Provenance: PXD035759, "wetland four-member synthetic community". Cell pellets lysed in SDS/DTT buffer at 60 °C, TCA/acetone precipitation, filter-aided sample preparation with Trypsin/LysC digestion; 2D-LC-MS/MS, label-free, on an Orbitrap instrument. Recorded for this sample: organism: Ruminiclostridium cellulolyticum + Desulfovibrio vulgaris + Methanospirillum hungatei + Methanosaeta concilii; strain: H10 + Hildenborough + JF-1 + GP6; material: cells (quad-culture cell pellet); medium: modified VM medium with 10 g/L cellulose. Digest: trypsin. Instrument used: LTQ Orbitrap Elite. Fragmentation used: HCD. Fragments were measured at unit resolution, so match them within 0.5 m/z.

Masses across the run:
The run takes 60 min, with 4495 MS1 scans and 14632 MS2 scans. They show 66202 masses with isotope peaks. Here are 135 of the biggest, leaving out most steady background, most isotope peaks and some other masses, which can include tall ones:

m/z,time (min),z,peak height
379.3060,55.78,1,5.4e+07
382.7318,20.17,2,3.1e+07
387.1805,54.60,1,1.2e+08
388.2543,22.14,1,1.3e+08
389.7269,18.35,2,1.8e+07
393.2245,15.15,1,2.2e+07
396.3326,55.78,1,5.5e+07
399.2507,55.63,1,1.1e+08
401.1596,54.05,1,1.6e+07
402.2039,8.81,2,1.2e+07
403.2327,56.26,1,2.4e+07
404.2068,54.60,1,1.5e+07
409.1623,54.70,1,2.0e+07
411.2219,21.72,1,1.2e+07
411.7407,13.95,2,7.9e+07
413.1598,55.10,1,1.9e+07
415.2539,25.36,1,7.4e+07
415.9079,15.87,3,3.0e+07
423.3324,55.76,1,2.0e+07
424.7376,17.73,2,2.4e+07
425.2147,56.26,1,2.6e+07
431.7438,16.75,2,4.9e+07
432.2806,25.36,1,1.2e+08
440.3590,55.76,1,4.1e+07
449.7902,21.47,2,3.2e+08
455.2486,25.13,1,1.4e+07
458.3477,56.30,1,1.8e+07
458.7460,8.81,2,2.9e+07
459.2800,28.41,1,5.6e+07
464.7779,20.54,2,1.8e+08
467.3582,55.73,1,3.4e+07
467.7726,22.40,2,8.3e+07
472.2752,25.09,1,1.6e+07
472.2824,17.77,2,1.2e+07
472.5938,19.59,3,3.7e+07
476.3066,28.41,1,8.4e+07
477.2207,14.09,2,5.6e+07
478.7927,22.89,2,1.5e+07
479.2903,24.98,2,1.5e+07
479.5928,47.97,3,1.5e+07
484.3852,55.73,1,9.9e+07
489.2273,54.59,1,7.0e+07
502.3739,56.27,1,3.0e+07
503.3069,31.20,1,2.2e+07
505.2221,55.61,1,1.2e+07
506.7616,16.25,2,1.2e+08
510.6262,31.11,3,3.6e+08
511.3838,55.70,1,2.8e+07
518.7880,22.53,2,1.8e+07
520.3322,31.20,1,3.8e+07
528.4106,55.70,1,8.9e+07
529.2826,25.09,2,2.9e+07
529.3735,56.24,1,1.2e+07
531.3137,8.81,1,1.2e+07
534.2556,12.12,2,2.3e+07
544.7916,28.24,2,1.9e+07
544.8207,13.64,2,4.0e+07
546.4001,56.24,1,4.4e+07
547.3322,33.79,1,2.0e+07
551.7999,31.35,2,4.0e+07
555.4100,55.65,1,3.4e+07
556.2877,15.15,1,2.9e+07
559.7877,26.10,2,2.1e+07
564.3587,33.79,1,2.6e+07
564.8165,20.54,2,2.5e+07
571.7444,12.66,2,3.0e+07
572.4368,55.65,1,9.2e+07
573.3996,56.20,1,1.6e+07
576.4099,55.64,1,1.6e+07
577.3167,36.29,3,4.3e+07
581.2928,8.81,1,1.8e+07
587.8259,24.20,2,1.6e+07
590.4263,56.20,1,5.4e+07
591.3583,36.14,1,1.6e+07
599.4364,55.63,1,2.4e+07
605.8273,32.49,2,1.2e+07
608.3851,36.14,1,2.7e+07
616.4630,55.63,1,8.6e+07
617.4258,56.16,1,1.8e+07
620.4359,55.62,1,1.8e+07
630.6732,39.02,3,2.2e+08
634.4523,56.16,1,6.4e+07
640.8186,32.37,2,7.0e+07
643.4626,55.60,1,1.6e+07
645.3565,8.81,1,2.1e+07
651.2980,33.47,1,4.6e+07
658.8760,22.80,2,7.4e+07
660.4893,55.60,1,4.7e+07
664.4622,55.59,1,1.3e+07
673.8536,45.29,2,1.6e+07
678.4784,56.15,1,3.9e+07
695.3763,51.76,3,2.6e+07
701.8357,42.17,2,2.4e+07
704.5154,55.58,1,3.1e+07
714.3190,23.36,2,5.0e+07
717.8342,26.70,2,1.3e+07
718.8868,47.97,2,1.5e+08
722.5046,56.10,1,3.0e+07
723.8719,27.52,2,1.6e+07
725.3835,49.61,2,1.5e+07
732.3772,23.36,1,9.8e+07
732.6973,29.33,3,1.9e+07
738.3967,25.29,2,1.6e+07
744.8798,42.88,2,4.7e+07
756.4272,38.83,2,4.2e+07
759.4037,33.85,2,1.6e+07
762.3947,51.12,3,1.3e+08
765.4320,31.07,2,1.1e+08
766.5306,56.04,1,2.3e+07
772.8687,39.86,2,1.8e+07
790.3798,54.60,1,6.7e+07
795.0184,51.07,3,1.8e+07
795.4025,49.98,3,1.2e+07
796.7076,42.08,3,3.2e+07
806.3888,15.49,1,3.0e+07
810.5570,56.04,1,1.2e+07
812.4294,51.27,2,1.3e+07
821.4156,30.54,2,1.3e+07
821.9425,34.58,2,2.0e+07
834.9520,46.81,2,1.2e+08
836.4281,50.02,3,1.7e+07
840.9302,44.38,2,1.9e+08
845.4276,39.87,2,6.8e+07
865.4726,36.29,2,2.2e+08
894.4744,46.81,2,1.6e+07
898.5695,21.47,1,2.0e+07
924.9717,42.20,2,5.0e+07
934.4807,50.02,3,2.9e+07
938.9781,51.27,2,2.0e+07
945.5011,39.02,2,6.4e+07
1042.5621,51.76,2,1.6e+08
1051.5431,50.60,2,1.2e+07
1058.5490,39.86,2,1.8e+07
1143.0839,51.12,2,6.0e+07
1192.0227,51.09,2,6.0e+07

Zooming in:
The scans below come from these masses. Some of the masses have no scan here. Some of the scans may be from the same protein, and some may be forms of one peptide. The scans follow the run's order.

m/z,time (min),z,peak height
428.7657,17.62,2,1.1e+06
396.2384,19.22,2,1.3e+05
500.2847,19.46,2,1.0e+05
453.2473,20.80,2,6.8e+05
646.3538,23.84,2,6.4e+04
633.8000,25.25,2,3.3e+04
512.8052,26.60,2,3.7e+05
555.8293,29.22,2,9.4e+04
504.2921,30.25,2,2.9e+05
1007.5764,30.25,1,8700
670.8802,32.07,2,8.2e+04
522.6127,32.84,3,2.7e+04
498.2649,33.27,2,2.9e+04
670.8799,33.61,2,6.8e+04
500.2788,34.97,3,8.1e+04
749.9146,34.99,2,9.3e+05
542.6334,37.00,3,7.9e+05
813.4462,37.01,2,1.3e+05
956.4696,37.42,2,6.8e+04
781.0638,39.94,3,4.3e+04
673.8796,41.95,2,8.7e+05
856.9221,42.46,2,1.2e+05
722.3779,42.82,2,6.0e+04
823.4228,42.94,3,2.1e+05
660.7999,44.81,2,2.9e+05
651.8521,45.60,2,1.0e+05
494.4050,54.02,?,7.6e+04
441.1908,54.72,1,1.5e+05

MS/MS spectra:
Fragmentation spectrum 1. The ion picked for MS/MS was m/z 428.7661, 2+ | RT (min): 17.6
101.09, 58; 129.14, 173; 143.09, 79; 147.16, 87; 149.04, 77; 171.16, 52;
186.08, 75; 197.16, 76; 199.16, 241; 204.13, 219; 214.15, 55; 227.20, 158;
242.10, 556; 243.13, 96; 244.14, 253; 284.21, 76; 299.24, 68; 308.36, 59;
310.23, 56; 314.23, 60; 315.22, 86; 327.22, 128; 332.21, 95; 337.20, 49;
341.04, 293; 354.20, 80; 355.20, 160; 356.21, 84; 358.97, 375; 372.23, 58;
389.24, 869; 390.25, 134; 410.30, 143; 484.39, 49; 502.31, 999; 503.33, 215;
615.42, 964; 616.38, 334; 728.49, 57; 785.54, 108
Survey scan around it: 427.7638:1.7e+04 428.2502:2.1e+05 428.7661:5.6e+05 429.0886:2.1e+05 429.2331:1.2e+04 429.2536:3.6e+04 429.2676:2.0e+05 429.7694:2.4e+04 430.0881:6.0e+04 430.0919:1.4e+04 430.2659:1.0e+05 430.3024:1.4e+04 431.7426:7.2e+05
Peptide call: AGILIGQGK [very high, 99%]
Protein: Glycerol-3-phosphate dehydrogenase [NAD(P)+] (gpsA, B8I440)
What each peak is: a2 = 101.09, b2 = 129.14, y1 = 147.16, y2 = 204.13, a3 = 214.15, b3 = 242.10, y6++ = 308.36, y3-H2O = 314.23, y3-NH3 = 315.22, a4 = 327.22, y3 = 332.21, b4-H2O = 337.20, b4 = 355.20, y4-NH3 = 372.23, y4 = 389.24, y4 isotope = 390.25, y5-H2O = 484.39, y5 = 502.31, y5 isotope = 503.33, y6 = 615.42, y6 isotope = 616.38, y7 = 728.49, y8 = 785.54

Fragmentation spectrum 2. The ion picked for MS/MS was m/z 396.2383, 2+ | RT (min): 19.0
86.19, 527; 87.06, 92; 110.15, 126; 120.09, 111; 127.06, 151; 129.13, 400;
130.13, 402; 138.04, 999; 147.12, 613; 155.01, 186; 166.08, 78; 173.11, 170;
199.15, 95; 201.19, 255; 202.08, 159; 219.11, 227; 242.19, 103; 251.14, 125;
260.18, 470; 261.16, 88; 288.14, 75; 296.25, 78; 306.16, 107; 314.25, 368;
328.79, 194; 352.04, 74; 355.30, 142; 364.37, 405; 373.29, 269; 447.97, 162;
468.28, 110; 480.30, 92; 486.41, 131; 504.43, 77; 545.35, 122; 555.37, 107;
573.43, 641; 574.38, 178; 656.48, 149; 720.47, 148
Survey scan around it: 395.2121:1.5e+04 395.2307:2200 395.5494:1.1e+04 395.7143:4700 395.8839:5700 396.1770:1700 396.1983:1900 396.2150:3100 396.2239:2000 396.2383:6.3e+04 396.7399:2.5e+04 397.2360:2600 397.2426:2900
Peptide call: AM(+15.99)SLLLK [very high, 99%]
Protein: ATP synthase subunit alpha (atpA, B8I577)
What each peak is: imm. L/I = 86.19, y1-H2O = 129.13, y1-NH3 = 130.13, y1 = 147.12, b2 = 219.11, y2-H2O = 242.19, y2 = 260.18, b3-H2O = 288.14, b3 = 306.16, y3-H2O = 355.30, y3 = 373.29, y4 = 486.41, a5 = 504.43, y5-H2O = 555.37, y5 = 573.43, y5 isotope = 574.38, y6 = 720.47

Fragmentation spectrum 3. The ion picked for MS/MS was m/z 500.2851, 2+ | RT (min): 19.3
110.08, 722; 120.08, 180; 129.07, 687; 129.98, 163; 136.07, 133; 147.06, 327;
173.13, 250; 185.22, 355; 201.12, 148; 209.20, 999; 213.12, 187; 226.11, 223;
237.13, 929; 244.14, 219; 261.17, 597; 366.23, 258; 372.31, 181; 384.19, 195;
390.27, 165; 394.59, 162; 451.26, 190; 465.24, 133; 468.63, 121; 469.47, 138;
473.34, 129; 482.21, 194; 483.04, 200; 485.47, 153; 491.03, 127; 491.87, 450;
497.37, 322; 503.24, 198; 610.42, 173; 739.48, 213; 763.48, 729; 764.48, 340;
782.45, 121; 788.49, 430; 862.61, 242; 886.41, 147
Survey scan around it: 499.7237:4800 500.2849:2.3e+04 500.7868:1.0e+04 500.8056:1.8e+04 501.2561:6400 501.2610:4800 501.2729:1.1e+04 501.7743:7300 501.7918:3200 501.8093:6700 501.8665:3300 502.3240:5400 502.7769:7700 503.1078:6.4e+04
Peptide call: HVFIIENK [very high, 99%]
Protein: Ribose ABC transporter permease component (Ccel_0821, B8I8G6)
What each peak is: imm. F = 120.08, y1-H2O = 129.07, y1 = 147.06, a2 = 209.20, b2 = 237.13, y2-NH3 = 244.14, y2 = 261.17, b3-H2O = 366.23, b3 = 384.19, y3 = 390.27, b4 = 497.37, y4 = 503.24, b5 = 610.42, b6 = 739.48, y6 = 763.48, y6 isotope = 764.48, y7 = 862.61

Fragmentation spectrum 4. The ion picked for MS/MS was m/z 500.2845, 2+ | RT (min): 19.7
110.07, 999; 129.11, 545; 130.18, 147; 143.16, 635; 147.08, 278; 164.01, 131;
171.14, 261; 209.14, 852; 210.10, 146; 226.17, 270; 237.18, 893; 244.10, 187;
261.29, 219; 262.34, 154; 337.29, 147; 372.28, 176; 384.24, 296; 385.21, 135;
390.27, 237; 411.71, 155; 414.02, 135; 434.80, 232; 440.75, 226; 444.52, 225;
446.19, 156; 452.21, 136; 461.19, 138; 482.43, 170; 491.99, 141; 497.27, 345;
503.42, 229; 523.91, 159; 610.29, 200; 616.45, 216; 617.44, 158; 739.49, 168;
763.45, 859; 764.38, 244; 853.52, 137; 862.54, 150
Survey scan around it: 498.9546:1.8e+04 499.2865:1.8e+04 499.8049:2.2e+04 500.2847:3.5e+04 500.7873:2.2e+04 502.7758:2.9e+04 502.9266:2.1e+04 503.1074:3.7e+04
The same precursor as scan 3 and at about the same time. Shared peaks include that scan's b5, b6, y1, y2, y3, y4, y6 and y7.
Peptide call: HVFIIENK [very high, 99%]
Protein: Ribose ABC transporter permease component (Ccel_0821, B8I8G6)
What each peak is: y1-H2O = 129.11, y1 = 147.08, a2 = 209.14, b2 = 237.18, y2 = 261.29, b3 = 384.24, y3 = 390.27, b4 = 497.27, y4 = 503.42, b5 = 610.29, y5 = 616.45, b6 = 739.49, y6 = 763.45, y6 isotope = 764.38, b7 = 853.52, y7 = 862.54

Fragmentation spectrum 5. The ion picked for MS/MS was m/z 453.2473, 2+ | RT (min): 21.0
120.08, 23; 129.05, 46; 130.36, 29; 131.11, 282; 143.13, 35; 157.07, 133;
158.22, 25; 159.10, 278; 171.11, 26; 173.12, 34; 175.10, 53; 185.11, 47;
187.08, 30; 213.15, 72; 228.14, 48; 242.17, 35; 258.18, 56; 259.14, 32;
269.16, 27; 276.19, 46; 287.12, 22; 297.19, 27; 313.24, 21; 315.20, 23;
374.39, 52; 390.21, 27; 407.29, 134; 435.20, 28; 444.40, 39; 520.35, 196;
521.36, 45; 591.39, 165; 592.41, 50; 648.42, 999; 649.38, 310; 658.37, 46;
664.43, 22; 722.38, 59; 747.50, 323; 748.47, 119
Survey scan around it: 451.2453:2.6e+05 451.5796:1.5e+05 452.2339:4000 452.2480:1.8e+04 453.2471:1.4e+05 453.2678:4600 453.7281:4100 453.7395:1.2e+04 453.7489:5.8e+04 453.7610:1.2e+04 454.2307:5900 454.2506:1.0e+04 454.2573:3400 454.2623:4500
Peptide call: SAVGALMTR [very high, 99%]
Protein: Glycerol-3-phosphate dehydrogenase [NAD(P)+] (gpsA, B8I440)
What each peak is: a2 = 131.11, y1-H2O = 157.07, b2 = 159.10, y1 = 175.10, y2 = 276.19, b4-H2O = 297.19, b4 = 315.20, y7++ = 374.39, y3-NH3 = 390.21, y3 = 407.29, p-H2O++ = 444.40, y4 = 520.35, y4 isotope = 521.36, y5 = 591.39, y5 isotope = 592.41, y6 = 648.42, y6 isotope = 649.38, y7 = 747.50, y7 isotope = 748.47

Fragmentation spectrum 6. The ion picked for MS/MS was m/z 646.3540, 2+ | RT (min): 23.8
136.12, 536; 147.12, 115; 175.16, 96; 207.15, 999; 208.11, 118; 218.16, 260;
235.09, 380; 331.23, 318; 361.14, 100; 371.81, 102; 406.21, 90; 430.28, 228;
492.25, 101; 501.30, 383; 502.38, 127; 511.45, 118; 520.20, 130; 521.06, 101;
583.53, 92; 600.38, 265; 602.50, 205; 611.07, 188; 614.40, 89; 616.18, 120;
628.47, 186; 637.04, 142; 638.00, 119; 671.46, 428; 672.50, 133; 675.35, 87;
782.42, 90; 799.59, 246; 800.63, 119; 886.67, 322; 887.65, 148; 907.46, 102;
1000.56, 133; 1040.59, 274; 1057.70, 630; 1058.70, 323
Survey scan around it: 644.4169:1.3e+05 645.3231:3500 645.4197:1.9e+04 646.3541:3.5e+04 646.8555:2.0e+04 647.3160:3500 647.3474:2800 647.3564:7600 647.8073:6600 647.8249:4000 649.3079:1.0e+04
Peptide call: AYGNSQAVAVLAK [very high, 99%]
Protein: Pectinesterase (Ccel_1246, B8I0M7)
What each peak is: imm. Y = 136.12, y1 = 147.12, a2 = 207.15, y2 = 218.16, b2 = 235.09, y3 = 331.23, b4 = 406.21, y4 = 430.28, y5 = 501.30, y5 isotope = 502.38, y6 = 600.38, y12++ = 611.07, y7 = 671.46, y7 isotope = 672.50, b7-NH3 = 675.35, y8 = 799.59, y8 isotope = 800.63, y9 = 886.67, y9 isotope = 887.65, y10 = 1000.56, y11-NH3 = 1040.59, y11 = 1057.70, y11 isotope = 1058.70

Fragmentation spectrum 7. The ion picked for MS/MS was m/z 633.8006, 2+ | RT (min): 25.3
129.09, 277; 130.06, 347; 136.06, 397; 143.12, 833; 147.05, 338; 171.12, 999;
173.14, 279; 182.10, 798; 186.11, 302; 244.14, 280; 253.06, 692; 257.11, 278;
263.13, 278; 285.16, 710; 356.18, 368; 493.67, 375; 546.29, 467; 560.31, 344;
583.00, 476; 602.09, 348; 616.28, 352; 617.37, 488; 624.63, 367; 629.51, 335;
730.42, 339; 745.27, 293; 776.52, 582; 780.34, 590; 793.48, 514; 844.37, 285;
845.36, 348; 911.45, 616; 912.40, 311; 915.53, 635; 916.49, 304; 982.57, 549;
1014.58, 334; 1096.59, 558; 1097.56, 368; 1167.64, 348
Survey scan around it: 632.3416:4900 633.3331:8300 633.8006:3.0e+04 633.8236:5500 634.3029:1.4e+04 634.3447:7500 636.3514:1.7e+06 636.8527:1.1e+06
Peptide call: VANAMYAHGVAY [very high, 99%]
Protein: Glutamate dehydrogenase (Ccel_2430, B8I5M4)
What each peak is: imm. Y = 136.06, a2 = 143.12, b2 = 171.12, y1 = 182.10, y2 = 253.06, a3 = 257.11, b3 = 285.16, b4 = 356.18, y5 = 546.29, y6 = 617.37, p-H2O++ = 624.63, y7 = 780.34, y8 = 911.45, y8 isotope = 912.40, b9 = 915.53, b9 isotope = 916.49, y9 = 982.57, b10 = 1014.58, y10 = 1096.59, y10 isotope = 1097.56, y11 = 1167.64

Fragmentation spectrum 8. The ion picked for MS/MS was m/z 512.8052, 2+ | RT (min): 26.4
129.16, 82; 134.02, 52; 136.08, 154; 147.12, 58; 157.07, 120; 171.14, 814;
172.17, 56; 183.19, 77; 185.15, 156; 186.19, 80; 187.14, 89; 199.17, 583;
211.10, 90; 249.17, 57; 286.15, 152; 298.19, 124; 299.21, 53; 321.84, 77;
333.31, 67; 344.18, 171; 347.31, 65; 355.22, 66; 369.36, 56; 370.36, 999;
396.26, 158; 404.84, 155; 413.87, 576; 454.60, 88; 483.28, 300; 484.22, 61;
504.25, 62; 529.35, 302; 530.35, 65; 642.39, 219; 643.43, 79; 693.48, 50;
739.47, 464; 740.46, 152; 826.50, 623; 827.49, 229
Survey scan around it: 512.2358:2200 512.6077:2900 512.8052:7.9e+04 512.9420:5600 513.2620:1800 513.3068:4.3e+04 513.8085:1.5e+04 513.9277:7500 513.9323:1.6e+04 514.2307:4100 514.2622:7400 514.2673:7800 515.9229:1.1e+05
Peptide call: VVSPLGKPLD [very high, 99%]
Protein: ATP synthase subunit alpha (atpA, B8I577)
What each peak is: y1 = 134.02, a2 = 171.14, b2 = 199.17, b3 = 286.15, y6++ = 321.84, y3 = 344.18, a4 = 355.22, y7++ = 370.36, y8-H2O++ = 404.84, y8++ = 413.87, y5 = 529.35, y5 isotope = 530.35, y6 = 642.39, y6 isotope = 643.43, y7 = 739.47, y7 isotope = 740.46, y8 = 826.50, y8 isotope = 827.49

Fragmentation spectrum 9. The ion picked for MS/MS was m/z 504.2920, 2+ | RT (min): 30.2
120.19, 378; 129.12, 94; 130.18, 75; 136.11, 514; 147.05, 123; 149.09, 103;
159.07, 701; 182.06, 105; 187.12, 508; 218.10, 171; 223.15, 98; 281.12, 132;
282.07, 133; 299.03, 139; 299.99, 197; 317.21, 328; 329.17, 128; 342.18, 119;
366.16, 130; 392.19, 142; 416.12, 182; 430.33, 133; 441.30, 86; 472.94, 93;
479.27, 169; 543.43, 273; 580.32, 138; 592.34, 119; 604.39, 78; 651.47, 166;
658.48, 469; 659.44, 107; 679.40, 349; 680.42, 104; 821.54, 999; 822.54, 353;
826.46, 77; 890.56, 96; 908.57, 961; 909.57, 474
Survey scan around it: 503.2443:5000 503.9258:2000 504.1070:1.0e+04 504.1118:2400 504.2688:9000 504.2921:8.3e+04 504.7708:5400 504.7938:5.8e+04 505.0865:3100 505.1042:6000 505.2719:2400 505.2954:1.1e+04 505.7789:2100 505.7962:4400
Peptide call: VSYDLIVAK [very high, 99%]
Protein: Pectinesterase (Ccel_1246, B8I0M7)
What each peak is: y1-H2O = 129.12, imm. Y = 136.11, y1 = 147.05, a2 = 159.07, b2 = 187.12, y2 = 218.10, y3 = 317.21, y4 = 430.33, y5 = 543.43, y6 = 658.48, y6 isotope = 659.44, y7 = 821.54, y7 isotope = 822.54, y8-H2O = 890.56, y8 = 908.57, y8 isotope = 909.57

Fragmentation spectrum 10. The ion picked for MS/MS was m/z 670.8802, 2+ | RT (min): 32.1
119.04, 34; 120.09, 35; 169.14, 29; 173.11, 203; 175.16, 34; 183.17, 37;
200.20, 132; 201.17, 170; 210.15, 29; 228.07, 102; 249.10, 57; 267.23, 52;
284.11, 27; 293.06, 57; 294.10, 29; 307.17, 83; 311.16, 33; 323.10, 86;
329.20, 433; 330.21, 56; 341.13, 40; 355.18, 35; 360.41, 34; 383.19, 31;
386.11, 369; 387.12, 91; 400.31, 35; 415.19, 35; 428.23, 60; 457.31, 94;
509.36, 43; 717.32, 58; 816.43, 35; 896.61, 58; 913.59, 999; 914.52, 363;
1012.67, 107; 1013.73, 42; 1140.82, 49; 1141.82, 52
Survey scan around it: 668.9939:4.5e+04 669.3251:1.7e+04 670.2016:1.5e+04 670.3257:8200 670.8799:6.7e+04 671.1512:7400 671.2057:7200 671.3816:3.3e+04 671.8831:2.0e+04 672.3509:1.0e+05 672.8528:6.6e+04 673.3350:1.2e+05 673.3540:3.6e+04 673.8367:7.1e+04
Peptide call: TVQVPVGQ(+0.98)SLVGR [high, 90%]
Protein: ATP synthase subunit alpha (atpA, B8I577)
What each peak is: a2 = 173.11, y1 = 175.16, b2-H2O = 183.17, b2 = 201.17, b3-H2O = 311.16, b3 = 329.20, a4 = 400.31, b4 = 428.23, y9++ = 457.31, y7 = 717.32, y8 = 816.43, y9-NH3 = 896.61, y9 = 913.59, y9 isotope = 914.52, y10 = 1012.67, y10 isotope = 1013.73, y11 = 1140.82

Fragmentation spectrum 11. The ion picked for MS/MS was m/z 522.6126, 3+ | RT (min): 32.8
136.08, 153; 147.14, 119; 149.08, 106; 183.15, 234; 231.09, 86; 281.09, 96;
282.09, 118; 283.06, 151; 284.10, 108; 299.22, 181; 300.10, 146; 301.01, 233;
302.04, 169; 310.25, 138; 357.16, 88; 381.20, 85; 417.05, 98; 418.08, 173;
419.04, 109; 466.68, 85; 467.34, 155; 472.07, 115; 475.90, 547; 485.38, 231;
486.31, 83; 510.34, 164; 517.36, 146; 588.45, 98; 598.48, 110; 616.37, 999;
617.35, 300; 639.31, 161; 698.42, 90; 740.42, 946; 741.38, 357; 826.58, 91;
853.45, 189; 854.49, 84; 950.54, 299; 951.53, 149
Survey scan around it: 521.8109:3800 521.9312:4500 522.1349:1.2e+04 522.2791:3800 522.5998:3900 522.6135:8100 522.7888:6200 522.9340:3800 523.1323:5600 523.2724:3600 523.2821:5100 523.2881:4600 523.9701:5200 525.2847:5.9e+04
Peptide call: KLGVSMPITEEAYK [very high, 99%]
Protein: Glycerol-3-phosphate dehydrogenase [NAD(P)+] (gpsA, B8I440)
What each peak is: imm. Y = 136.08, y1 = 147.14, b3 = 299.22, y2 = 310.25, b7++ = 357.16, y3 = 381.20, y8++ = 475.90, b5 = 485.38, b5 isotope = 486.31, y4 = 510.34, b6 = 616.37, b6 isotope = 617.35, y5 = 639.31, y6 = 740.42, y6 isotope = 741.38, b8 = 826.58, y7 = 853.45, y7 isotope = 854.49, y8 = 950.54, y8 isotope = 951.53

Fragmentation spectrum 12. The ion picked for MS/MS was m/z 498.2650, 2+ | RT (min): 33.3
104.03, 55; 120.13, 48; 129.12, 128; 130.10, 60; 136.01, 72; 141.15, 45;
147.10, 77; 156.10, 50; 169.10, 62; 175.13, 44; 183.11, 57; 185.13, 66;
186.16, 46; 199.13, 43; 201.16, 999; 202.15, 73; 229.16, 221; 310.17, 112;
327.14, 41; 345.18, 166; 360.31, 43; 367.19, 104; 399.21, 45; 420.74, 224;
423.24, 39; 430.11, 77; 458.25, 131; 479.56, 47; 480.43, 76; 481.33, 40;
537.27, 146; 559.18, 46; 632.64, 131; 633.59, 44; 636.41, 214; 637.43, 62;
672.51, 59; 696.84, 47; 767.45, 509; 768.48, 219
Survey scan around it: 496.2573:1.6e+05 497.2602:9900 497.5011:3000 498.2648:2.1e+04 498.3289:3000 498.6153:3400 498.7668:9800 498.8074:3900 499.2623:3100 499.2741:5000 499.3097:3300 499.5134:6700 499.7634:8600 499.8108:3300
Peptide call: DIMVNIYK [high, 95%]
Protein: Glutamate dehydrogenase (Ccel_2430, B8I5M4)
What each peak is: imm. M = 104.03, y1-H2O = 129.12, imm. Y = 136.01, y1 = 147.10, a2 = 201.16, b2 = 229.16, y2 = 310.17, b3 = 360.31, y3 = 423.24, y4 = 537.27, y5 = 636.41, y5 isotope = 637.43, y6 = 767.45, y6 isotope = 768.48

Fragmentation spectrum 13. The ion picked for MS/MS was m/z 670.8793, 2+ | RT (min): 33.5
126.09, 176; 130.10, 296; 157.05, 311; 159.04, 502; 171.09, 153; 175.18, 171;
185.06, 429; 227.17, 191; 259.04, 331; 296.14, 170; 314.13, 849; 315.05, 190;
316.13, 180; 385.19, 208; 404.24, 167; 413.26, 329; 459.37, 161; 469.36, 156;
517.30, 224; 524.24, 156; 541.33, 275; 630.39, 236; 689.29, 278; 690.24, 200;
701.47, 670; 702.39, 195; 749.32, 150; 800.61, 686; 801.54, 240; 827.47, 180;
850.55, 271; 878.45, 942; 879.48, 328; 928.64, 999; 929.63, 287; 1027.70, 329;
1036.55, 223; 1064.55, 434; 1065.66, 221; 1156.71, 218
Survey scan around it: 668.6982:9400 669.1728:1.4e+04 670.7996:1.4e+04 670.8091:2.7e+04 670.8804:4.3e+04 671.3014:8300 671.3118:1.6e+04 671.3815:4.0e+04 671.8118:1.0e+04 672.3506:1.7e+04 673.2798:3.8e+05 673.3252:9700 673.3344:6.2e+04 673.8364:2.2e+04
Peptide call: SPEVQVAILTQR [very high, 99%]
Protein: Small ribosomal subunit protein uS15 (rpsO, B8I2R6)
What each peak is: a2 = 157.05, y1 = 175.18, b2 = 185.06, b3-H2O = 296.14, b3 = 314.13, a4 = 385.19, y3 = 404.24, b4 = 413.26, y4 = 517.30, b5-NH3 = 524.24, b5 = 541.33, y5 = 630.39, y6 = 701.47, y6 isotope = 702.39, y7 = 800.61, y7 isotope = 801.54, y8 = 928.64, y8 isotope = 929.63, y9 = 1027.70, y10 = 1156.71

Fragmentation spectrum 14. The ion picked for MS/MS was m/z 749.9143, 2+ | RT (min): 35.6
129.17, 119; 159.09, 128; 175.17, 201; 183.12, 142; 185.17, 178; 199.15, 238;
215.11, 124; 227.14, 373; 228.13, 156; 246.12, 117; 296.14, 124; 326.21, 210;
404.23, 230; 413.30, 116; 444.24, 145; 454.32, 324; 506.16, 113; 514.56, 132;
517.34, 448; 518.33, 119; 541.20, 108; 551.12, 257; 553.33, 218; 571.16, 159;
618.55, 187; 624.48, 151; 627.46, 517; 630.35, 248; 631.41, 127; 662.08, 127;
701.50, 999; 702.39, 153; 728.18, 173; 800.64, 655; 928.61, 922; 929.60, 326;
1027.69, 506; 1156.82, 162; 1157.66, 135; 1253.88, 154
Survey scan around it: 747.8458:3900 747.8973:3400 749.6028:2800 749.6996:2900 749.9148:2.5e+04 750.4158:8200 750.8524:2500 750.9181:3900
Against scan 13, this peptide measures about 158.07 Da heavier. Shared peaks include scan 13's y3, y4, y5, y6, y7, y8, y9 and y10.
Peptide call: TGSPEVQVAILTQR [very high, 99%]
Protein: Small ribosomal subunit protein uS15 (rpsO, B8I2R6)
What each peak is: b2 = 159.09, y1 = 175.17, b3 = 246.12, b4-NH3 = 326.21, y3 = 404.23, a5 = 444.24, b5-H2O = 454.32, y9++ = 514.56, y4 = 517.34, y4 isotope = 518.33, b6-H2O = 553.33, y11-H2O++ = 618.55, y11++ = 627.46, y5 = 630.35, y5 isotope = 631.41, y12-H2O++ = 662.08, y6 = 701.50, y6 isotope = 702.39, y7 = 800.64, y8 = 928.61, y8 isotope = 929.60, y9 = 1027.69, y10 = 1156.82, y10 isotope = 1157.66, y11 = 1253.88

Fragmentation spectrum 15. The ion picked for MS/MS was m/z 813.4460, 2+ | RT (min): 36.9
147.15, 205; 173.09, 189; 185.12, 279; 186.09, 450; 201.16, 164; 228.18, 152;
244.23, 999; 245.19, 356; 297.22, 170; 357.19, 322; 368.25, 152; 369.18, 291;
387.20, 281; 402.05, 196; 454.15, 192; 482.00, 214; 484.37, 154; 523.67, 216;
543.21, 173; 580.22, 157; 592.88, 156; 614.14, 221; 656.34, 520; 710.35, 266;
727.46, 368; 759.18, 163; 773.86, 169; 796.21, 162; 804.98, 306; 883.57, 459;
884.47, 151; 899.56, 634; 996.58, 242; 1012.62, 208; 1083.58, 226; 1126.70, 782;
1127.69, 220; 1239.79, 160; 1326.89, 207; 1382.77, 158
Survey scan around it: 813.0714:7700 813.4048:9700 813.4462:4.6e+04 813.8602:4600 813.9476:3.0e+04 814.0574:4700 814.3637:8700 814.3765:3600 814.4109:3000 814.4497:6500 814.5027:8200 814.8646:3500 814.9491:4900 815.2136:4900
Peptide call: NANSINIGDELKIPK [very high, 99%]
Protein: Protein serine/threonine phosphatase (Ccel_1338, B8I194)
What each peak is: y1 = 147.15, b2 = 186.09, y2 = 244.23, y3 = 357.19, b4-H2O = 369.18, b4 = 387.20, b7-NH3 = 710.35, y6 or b7 = 727.46, y8 = 899.56, y9 = 1012.62, y10 = 1126.70, y10 isotope = 1127.69, y11 = 1239.79, y12 = 1326.89, b13 = 1382.77

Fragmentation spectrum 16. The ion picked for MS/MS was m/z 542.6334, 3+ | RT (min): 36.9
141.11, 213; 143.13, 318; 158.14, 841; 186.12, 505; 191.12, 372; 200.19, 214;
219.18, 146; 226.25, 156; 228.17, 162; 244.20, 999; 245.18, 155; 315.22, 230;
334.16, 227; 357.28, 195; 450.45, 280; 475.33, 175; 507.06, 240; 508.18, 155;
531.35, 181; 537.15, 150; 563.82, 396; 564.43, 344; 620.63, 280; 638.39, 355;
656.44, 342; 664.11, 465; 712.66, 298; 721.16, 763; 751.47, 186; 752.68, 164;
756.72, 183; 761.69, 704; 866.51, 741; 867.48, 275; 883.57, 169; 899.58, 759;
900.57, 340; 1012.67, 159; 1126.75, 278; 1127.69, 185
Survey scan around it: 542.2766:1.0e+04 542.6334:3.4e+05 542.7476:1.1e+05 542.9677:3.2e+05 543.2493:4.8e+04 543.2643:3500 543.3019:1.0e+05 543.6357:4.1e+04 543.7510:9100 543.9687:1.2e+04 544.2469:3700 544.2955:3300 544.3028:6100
Same neutral mass as scan 15, at another charge and at about the same time. Recurring here: that scan's b2, y2, y3, y8, y9 and y10.
Peptide call: NANSINIGDELKIPK [very high, 99%]
Protein: Protein serine/threonine phosphatase (Ccel_1338, B8I194)
What each peak is: a2 = 158.14, b2 = 186.12, y2-H2O = 226.25, y2 = 244.20, y3 = 357.28, y8++ or b9++ = 450.45, y9++ = 507.06, y10++ = 563.82, y11++ = 620.63, y12++ = 664.11, y13++ = 721.16, y14++ = 756.72, y8 = 899.58, y8 isotope = 900.57, y9 = 1012.67, y10 = 1126.75, y10 isotope = 1127.69

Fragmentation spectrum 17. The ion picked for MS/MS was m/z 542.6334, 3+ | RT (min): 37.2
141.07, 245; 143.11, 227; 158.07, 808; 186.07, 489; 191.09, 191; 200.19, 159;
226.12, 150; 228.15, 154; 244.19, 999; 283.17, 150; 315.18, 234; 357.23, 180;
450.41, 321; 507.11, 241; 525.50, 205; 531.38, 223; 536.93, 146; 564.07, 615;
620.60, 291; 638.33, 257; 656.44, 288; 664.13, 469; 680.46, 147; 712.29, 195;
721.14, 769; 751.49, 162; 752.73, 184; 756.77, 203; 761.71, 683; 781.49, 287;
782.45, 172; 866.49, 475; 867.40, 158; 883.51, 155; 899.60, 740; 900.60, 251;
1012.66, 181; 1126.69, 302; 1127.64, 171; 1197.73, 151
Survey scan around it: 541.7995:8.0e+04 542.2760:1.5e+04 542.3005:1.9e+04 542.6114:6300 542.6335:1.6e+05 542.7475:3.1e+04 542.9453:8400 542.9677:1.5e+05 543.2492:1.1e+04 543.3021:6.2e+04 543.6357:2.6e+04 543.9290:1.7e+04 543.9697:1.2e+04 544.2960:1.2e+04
The same precursor as scan 16 and at about the same time. Recurring here: that scan's y9, y9++, y10, y10++, y11++, y12++, y13++ and y14++.
Peptide call: NANSINIGDELKIPK [very high, 99%]
Protein: Protein serine/threonine phosphatase (Ccel_1338, B8I194)
What each peak is: a2 = 158.07, b2 = 186.07, y2-H2O = 226.12, y2 = 244.19, b3-NH3 = 283.17, y3 = 357.23, y8++ or b9++ = 450.41, y9++ = 507.11, p-H2O+++ = 536.93, y10++ = 564.07, y11++ = 620.60, y12++ = 664.13, y13++ = 721.14, y14++ = 756.77, y8 = 899.60, y8 isotope = 900.60, y9 = 1012.66, y10 = 1126.69, y10 isotope = 1127.64

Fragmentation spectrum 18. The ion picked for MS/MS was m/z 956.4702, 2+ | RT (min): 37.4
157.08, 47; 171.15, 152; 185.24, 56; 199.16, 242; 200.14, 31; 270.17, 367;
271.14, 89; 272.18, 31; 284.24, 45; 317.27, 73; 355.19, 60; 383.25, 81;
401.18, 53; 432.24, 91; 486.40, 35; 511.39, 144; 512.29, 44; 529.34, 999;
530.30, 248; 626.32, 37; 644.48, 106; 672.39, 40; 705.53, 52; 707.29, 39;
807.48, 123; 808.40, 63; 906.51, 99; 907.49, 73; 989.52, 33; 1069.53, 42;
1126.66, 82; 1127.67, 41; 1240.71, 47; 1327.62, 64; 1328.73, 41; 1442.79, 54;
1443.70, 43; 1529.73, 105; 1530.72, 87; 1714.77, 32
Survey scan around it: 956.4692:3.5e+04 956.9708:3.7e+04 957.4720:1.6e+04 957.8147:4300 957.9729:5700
Peptide call: VVALSDSNGYVYDPDGIK [very high, 99%]
Protein: Glutamate dehydrogenase (Ccel_2430, B8I5M4)
What each peak is: a2 = 171.15, b2 = 199.16, b3 = 270.17, y3 = 317.27, a4 = 355.19, b4 = 383.25, y4 = 432.24, y5-H2O = 511.39, y5 = 529.34, y5 isotope = 530.30, y6-H2O = 626.32, y6 or a7 = 644.48, b7 = 672.39, y7 = 807.48, y7 isotope = 808.40, y8 = 906.51, y8 isotope = 907.49, b10-NH3 = 989.52, y9 = 1069.53, y10 = 1126.66, y10 isotope = 1127.67, y12 = 1327.62, y12 isotope = 1328.73, y13 = 1442.79, y13 isotope = 1443.70, y14 = 1529.73, y14 isotope = 1530.72

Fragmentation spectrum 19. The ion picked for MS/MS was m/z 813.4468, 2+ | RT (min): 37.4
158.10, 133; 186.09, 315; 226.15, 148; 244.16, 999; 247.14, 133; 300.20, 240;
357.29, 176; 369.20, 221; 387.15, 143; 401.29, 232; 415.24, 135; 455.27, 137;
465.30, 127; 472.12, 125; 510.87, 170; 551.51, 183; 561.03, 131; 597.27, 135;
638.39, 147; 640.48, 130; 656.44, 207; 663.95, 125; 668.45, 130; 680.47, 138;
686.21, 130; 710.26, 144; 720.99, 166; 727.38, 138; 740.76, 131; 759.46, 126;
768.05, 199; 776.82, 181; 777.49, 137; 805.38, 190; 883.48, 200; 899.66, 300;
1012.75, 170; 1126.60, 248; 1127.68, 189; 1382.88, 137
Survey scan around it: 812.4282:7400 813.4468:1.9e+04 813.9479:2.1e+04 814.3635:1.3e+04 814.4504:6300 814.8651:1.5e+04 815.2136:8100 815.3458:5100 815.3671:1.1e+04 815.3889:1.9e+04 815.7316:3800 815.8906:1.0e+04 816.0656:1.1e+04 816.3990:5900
Same neutral mass as scan 16, in a different charge state. Shared peaks include that scan's b2, y2, y3, y8, y9, y10, y12++ and y13++.
Peptide call: NANSINIGDELKIPK [very high, 99%]
Protein: Protein serine/threonine phosphatase (Ccel_1338, B8I194)
What each peak is: a2 = 158.10, b2 = 186.09, y2-H2O = 226.15, y2 = 244.16, b3 = 300.20, y3 = 357.29, b4-H2O = 369.20, b4 = 387.15, b6-NH3 = 597.27, y12++ = 663.95, b7-NH3 = 710.26, y13++ = 720.99, b7 = 727.38, y8 = 899.66, y9 = 1012.75, y10 = 1126.60, y10 isotope = 1127.68, b13 = 1382.88

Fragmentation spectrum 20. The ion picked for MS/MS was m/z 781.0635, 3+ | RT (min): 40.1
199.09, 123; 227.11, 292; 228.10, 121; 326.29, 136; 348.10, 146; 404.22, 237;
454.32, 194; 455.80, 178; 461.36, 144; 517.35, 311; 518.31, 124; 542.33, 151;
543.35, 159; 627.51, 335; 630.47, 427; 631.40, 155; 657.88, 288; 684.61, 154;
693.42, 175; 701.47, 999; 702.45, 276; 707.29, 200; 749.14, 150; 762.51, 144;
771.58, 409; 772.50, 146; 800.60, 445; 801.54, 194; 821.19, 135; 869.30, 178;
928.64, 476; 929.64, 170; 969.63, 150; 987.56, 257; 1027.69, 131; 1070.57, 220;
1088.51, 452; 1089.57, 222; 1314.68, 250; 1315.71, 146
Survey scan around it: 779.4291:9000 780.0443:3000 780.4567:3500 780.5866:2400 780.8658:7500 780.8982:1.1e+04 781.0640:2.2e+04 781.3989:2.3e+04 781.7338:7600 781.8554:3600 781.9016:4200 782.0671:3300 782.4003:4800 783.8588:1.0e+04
Against scan 14, this peptide measures about 842.35 Da heavier. Recurring here: scan 14's y3, y4, y5, y6, y7, y8, y9 and y11++. Moved by the same mass: that scan's b3 to 1088.51 (b10 here).
Peptide call: YQLHEGDTGSPEVQVAILTQR [very high, 99%]
Protein: Small ribosomal subunit protein uS15 (rpsO, B8I2R6)
What each peak is: y3 = 404.22, y4 = 517.35, y4 isotope = 518.31, b4 = 542.33, y11++ = 627.51, y5 = 630.47, y5 isotope = 631.40, b12++ = 657.88, y6 = 701.47, y6 isotope = 702.45, b13++ = 707.29, b14-H2O++ = 762.51, b14++ = 771.58, y7 = 800.60, y7 isotope = 801.54, b15++ = 821.19, y8 = 928.64, y8 isotope = 929.64, y9 = 1027.69, b10 = 1088.51, b12 = 1314.68, b12 isotope = 1315.71

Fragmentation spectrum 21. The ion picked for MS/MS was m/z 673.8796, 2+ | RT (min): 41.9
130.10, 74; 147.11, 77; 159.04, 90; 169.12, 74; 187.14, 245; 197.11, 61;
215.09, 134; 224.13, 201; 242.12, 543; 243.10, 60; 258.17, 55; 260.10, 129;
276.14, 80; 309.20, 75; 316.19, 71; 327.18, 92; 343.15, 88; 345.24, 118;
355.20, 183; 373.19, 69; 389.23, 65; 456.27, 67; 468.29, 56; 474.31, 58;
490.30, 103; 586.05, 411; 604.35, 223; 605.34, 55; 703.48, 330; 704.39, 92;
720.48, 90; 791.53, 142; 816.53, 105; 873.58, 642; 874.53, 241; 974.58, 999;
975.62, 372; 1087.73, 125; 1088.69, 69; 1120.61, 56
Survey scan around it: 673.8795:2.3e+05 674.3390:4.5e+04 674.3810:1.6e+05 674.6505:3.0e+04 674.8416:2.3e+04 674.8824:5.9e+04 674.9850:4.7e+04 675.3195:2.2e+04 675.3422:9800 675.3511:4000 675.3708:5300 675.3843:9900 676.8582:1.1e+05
Peptide call: ASTITGIVNTLEK [very high, 99%]
Protein: ATP synthase subunit alpha (atpA, B8I577)
What each peak is: y1-NH3 = 130.10, y1 = 147.11, b2 = 159.04, b3-H2O = 242.12, y2-H2O = 258.17, b3 = 260.10, y2 = 276.14, a4 = 345.24, b4-H2O = 355.20, b4 = 373.19, y3 = 389.23, b5-H2O = 456.27, b5 = 474.31, y4 = 490.30, y11-H2O++ = 586.05, y5 = 604.35, y5 isotope = 605.34, y6 = 703.48, y6 isotope = 704.39, y7 = 816.53, y8 = 873.58, y8 isotope = 874.53, y9 = 974.58, y9 isotope = 975.62, y10 = 1087.73, y10 isotope = 1088.69

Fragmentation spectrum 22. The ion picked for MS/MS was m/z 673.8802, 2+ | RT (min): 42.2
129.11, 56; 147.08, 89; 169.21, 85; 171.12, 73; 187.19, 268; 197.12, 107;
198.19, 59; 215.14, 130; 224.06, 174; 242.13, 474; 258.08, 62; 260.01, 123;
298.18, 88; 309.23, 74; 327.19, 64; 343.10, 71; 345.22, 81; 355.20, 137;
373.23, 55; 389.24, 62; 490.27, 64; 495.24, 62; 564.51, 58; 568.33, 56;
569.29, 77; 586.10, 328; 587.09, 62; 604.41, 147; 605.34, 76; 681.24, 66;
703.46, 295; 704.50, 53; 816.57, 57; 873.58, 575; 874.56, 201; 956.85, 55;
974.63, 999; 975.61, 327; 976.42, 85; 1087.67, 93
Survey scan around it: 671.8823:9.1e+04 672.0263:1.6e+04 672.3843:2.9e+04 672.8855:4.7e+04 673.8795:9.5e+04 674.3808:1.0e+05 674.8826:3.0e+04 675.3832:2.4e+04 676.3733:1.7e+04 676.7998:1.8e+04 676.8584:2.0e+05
Same precursor as scan 21 and at about the same time. The peaks in common include scan 21's y3, y4, y5, y6, y7, y8, y9 and y10.
Peptide call: ASTITGIVNTLEK [very high, 99%]
Protein: ATP synthase subunit alpha (atpA, B8I577)
What each peak is: y1-H2O = 129.11, y1 = 147.08, b3-H2O = 242.13, b3 = 260.01, a4 = 345.22, b4-H2O = 355.20, b4 = 373.23, y3 = 389.24, y4 = 490.27, y11-H2O++ = 586.10, y5 = 604.41, y5 isotope = 605.34, y6 = 703.46, y6 isotope = 704.50, y7 = 816.57, y8 = 873.58, y8 isotope = 874.56, y9 = 974.63, y9 isotope = 975.61, y10 = 1087.67

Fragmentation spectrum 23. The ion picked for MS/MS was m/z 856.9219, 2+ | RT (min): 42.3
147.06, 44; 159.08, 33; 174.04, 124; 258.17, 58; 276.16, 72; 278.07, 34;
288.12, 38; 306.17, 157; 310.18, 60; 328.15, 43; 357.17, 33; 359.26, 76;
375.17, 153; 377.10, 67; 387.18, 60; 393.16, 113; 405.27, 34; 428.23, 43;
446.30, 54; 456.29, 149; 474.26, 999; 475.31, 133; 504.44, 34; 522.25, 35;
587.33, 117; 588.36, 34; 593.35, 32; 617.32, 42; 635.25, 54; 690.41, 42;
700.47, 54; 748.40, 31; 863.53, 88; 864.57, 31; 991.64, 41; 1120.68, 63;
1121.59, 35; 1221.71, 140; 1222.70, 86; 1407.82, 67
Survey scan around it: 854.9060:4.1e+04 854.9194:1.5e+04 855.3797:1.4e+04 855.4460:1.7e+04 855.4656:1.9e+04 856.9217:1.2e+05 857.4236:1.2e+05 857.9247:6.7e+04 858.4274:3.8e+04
Peptide call: no confident match

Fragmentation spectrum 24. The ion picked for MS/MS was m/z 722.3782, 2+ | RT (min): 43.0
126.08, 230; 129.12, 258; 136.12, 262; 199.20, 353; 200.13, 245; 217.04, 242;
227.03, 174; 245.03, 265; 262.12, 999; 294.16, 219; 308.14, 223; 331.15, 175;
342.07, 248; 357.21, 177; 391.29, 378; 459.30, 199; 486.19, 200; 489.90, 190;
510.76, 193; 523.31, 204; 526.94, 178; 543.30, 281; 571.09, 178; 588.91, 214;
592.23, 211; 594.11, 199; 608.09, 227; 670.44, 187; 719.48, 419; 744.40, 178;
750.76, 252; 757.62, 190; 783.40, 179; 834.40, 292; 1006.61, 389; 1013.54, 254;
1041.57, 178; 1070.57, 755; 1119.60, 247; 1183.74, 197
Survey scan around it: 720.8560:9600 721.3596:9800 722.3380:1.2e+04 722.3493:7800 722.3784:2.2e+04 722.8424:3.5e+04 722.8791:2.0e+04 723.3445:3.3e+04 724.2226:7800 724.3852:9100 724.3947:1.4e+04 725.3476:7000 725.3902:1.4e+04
Peptide call: unknown

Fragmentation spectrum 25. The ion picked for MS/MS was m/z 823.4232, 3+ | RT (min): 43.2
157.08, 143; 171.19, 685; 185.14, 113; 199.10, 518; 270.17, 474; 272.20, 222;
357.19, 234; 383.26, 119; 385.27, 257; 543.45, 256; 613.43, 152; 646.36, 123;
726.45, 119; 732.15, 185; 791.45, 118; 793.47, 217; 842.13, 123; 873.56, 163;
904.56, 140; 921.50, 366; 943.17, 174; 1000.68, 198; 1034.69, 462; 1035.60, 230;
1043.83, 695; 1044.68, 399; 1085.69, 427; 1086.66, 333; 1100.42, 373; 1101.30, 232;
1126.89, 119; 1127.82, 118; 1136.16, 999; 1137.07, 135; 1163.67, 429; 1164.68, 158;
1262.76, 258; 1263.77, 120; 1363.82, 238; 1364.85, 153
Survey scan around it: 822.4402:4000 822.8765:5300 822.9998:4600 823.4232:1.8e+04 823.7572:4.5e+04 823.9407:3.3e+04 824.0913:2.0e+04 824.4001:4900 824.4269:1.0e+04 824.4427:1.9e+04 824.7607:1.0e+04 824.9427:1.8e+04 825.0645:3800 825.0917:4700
Against scan 18, this peptide measures about 556.32 Da heavier. Recurring here: scan 18's b2, b3 and b4. Shifted by that mass: scan 18's y3 to 873.56 (y8 here), y5 to 1085.69 (y10 here), y7 to 1363.82 (y12 here).
Peptide call: VVALSDSNGYVYDPDGIKLDTVK [high, 90%]
Protein: Glutamate dehydrogenase (Ccel_2430, B8I5M4)
What each peak is: a2 = 171.19, b2 = 199.10, b3 = 270.17, b4 = 383.26, y10++ = 543.45, y13++ or b14-H2O++ = 732.15, y15++ = 842.13, y8 = 873.56, y19-H2O++ = 1034.69, y19++ = 1043.83, y10 = 1085.69, y10 isotope = 1086.66, y20++ = 1100.42, y12 = 1363.82, y12 isotope = 1364.85

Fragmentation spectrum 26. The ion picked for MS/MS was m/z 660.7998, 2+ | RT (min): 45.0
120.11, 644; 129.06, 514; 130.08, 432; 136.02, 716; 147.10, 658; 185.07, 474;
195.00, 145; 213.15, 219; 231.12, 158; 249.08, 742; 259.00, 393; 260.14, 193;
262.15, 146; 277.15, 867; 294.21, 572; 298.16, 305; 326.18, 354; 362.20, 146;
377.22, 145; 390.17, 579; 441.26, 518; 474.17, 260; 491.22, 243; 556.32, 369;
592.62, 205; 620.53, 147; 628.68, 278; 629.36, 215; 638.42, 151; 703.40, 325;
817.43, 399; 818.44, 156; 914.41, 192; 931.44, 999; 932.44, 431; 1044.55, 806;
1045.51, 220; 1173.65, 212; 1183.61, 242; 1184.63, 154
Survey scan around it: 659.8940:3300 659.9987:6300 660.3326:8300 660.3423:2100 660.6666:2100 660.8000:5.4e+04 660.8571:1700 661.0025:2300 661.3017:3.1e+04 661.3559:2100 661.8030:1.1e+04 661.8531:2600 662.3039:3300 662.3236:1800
Peptide call: M(+15.99)EINNFDFFK [very high, 99%]
Protein: GHMP kinase N-terminal domain-containing protein (Ccel_1041, B8I9E3)
What each peak is: y1-H2O = 129.06, y1 = 147.10, a2 = 249.08, b2 = 277.15, y2 = 294.21, a3 = 362.20, b3 = 390.17, y3 = 441.26, y4 = 556.32, y5 = 703.40, y6 = 817.43, y6 isotope = 818.44, y7-NH3 = 914.41, y7 = 931.44, y7 isotope = 932.44, y8 = 1044.55, y8 isotope = 1045.51, y9 = 1173.65

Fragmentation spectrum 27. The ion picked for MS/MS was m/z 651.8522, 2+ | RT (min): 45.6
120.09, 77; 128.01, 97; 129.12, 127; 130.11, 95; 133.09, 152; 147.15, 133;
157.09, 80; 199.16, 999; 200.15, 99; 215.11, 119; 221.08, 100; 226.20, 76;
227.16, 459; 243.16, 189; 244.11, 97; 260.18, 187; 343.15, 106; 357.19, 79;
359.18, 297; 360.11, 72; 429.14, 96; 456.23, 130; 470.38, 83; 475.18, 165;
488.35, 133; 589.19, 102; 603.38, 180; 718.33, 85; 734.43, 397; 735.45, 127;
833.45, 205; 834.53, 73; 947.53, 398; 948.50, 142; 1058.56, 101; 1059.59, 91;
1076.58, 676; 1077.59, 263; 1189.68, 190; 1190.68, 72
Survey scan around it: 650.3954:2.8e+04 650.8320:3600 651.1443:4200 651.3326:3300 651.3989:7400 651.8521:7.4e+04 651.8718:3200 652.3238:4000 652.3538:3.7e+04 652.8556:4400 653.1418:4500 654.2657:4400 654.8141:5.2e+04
Peptide call: ILQ(+0.98)NVMDEVIK [low, 55%]; ILQN(+0.98)VMDEVIK [low, 40%]
The peaks do not settle the modification site.
Protein: Glutamate dehydrogenase (Ccel_2430, B8I5M4)
What each peak is for the leading candidate: y1-H2O = 129.12, y1 = 147.15, a2 = 199.16, b2 = 227.16, y2-NH3 = 243.16, y2 = 260.18, b4 or y4-H2O = 470.38, y4 = 488.35, y5 = 603.38, y6 = 734.43, y6 isotope = 735.45, y7 = 833.45, y7 isotope = 834.53, y8 = 947.53, y8 isotope = 948.50, y9-H2O = 1058.56, y9 = 1076.58, y9 isotope = 1077.59, y10 = 1189.68, y10 isotope = 1190.68

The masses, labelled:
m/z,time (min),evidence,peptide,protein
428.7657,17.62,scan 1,AGILIGQGK,gpsA
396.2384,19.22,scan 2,AM(+15.99)SLLLK,atpA
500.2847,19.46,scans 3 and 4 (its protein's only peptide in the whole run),HVFIIENK,Ribose ABC transporter permease component (B8I8G6) (rests on one peptide)
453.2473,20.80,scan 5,SAVGALMTR,gpsA
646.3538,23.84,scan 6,AYGNSQAVAVLAK,Pectinesterase (B8I0M7)
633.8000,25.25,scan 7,VANAMYAHGVAY,Glutamate dehydrogenase (B8I5M4)
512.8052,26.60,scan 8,VVSPLGKPLD,atpA
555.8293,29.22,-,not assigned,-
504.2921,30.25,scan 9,VSYDLIVAK,Pectinesterase (B8I0M7)
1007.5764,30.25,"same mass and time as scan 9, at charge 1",VSYDLIVAK,Pectinesterase (B8I0M7)
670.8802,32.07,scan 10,TVQVPVGQ(+0.98)SLVGR,atpA
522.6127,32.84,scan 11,KLGVSMPITEEAYK,gpsA
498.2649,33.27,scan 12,DIMVNIYK,Glutamate dehydrogenase (B8I5M4)
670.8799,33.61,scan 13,SPEVQVAILTQR,rpsO
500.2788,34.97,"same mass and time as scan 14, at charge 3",TGSPEVQVAILTQR,rpsO
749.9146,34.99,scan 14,TGSPEVQVAILTQR,rpsO
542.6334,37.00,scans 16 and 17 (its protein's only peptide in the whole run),NANSINIGDELKIPK,Protein serine/threonine phosphatase (B8I194) (rests on one peptide)
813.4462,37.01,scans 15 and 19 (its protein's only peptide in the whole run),NANSINIGDELKIPK,Protein serine/threonine phosphatase (B8I194) (rests on one peptide)
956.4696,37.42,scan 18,VVALSDSNGYVYDPDGIK,Glutamate dehydrogenase (B8I5M4)
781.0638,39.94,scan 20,YQLHEGDTGSPEVQVAILTQR,rpsO
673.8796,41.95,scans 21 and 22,ASTITGIVNTLEK,atpA
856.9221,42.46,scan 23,not assigned,-
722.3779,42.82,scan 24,not assigned,-
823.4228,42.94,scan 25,VVALSDSNGYVYDPDGIKLDTVK,Glutamate dehydrogenase (B8I5M4)
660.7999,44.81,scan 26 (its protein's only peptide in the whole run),M(+15.99)EINNFDFFK,GHMP kinase N-terminal domain-containing protein (B8I9E3) (rests on one peptide)
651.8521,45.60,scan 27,ILQ(+0.98)NVMDEVIK (site uncertain),Glutamate dehydrogenase (B8I5M4)
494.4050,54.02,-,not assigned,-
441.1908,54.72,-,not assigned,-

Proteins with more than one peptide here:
- Scans 1, 5 and 11: 3 peptides of Glycerol-3-phosphate dehydrogenase [NAD(P)+] (gpsA, B8I440). These scans cover residues 258-266, 294-307 and 317-325 of its 331 residues.
- Scans 2, 8, 10, 21 and 22: 4 peptides of ATP synthase subunit alpha (atpA, B8I577). These scans cover residues 97-119, 205-217 and 276-282 of its 505 residues.
- Scans 6 and 9: 2 peptides of Pectinesterase (Ccel_1246, B8I0M7). These scans cover residues 32-40 and 144-156 of its 560 residues.
- Scans 7, 12, 18, 25 and 27: 5 peptides of Glutamate dehydrogenase (Ccel_2430, B8I5M4). These scans cover residues 3-13, 255-277, 400-407 and 434-445 of its 445 residues.
- Scans 13, 14 and 20: 3 peptides of Small ribosomal subunit protein uS15 (rpsO, B8I2R6). These scans cover residues 13-33 of its 87 residues.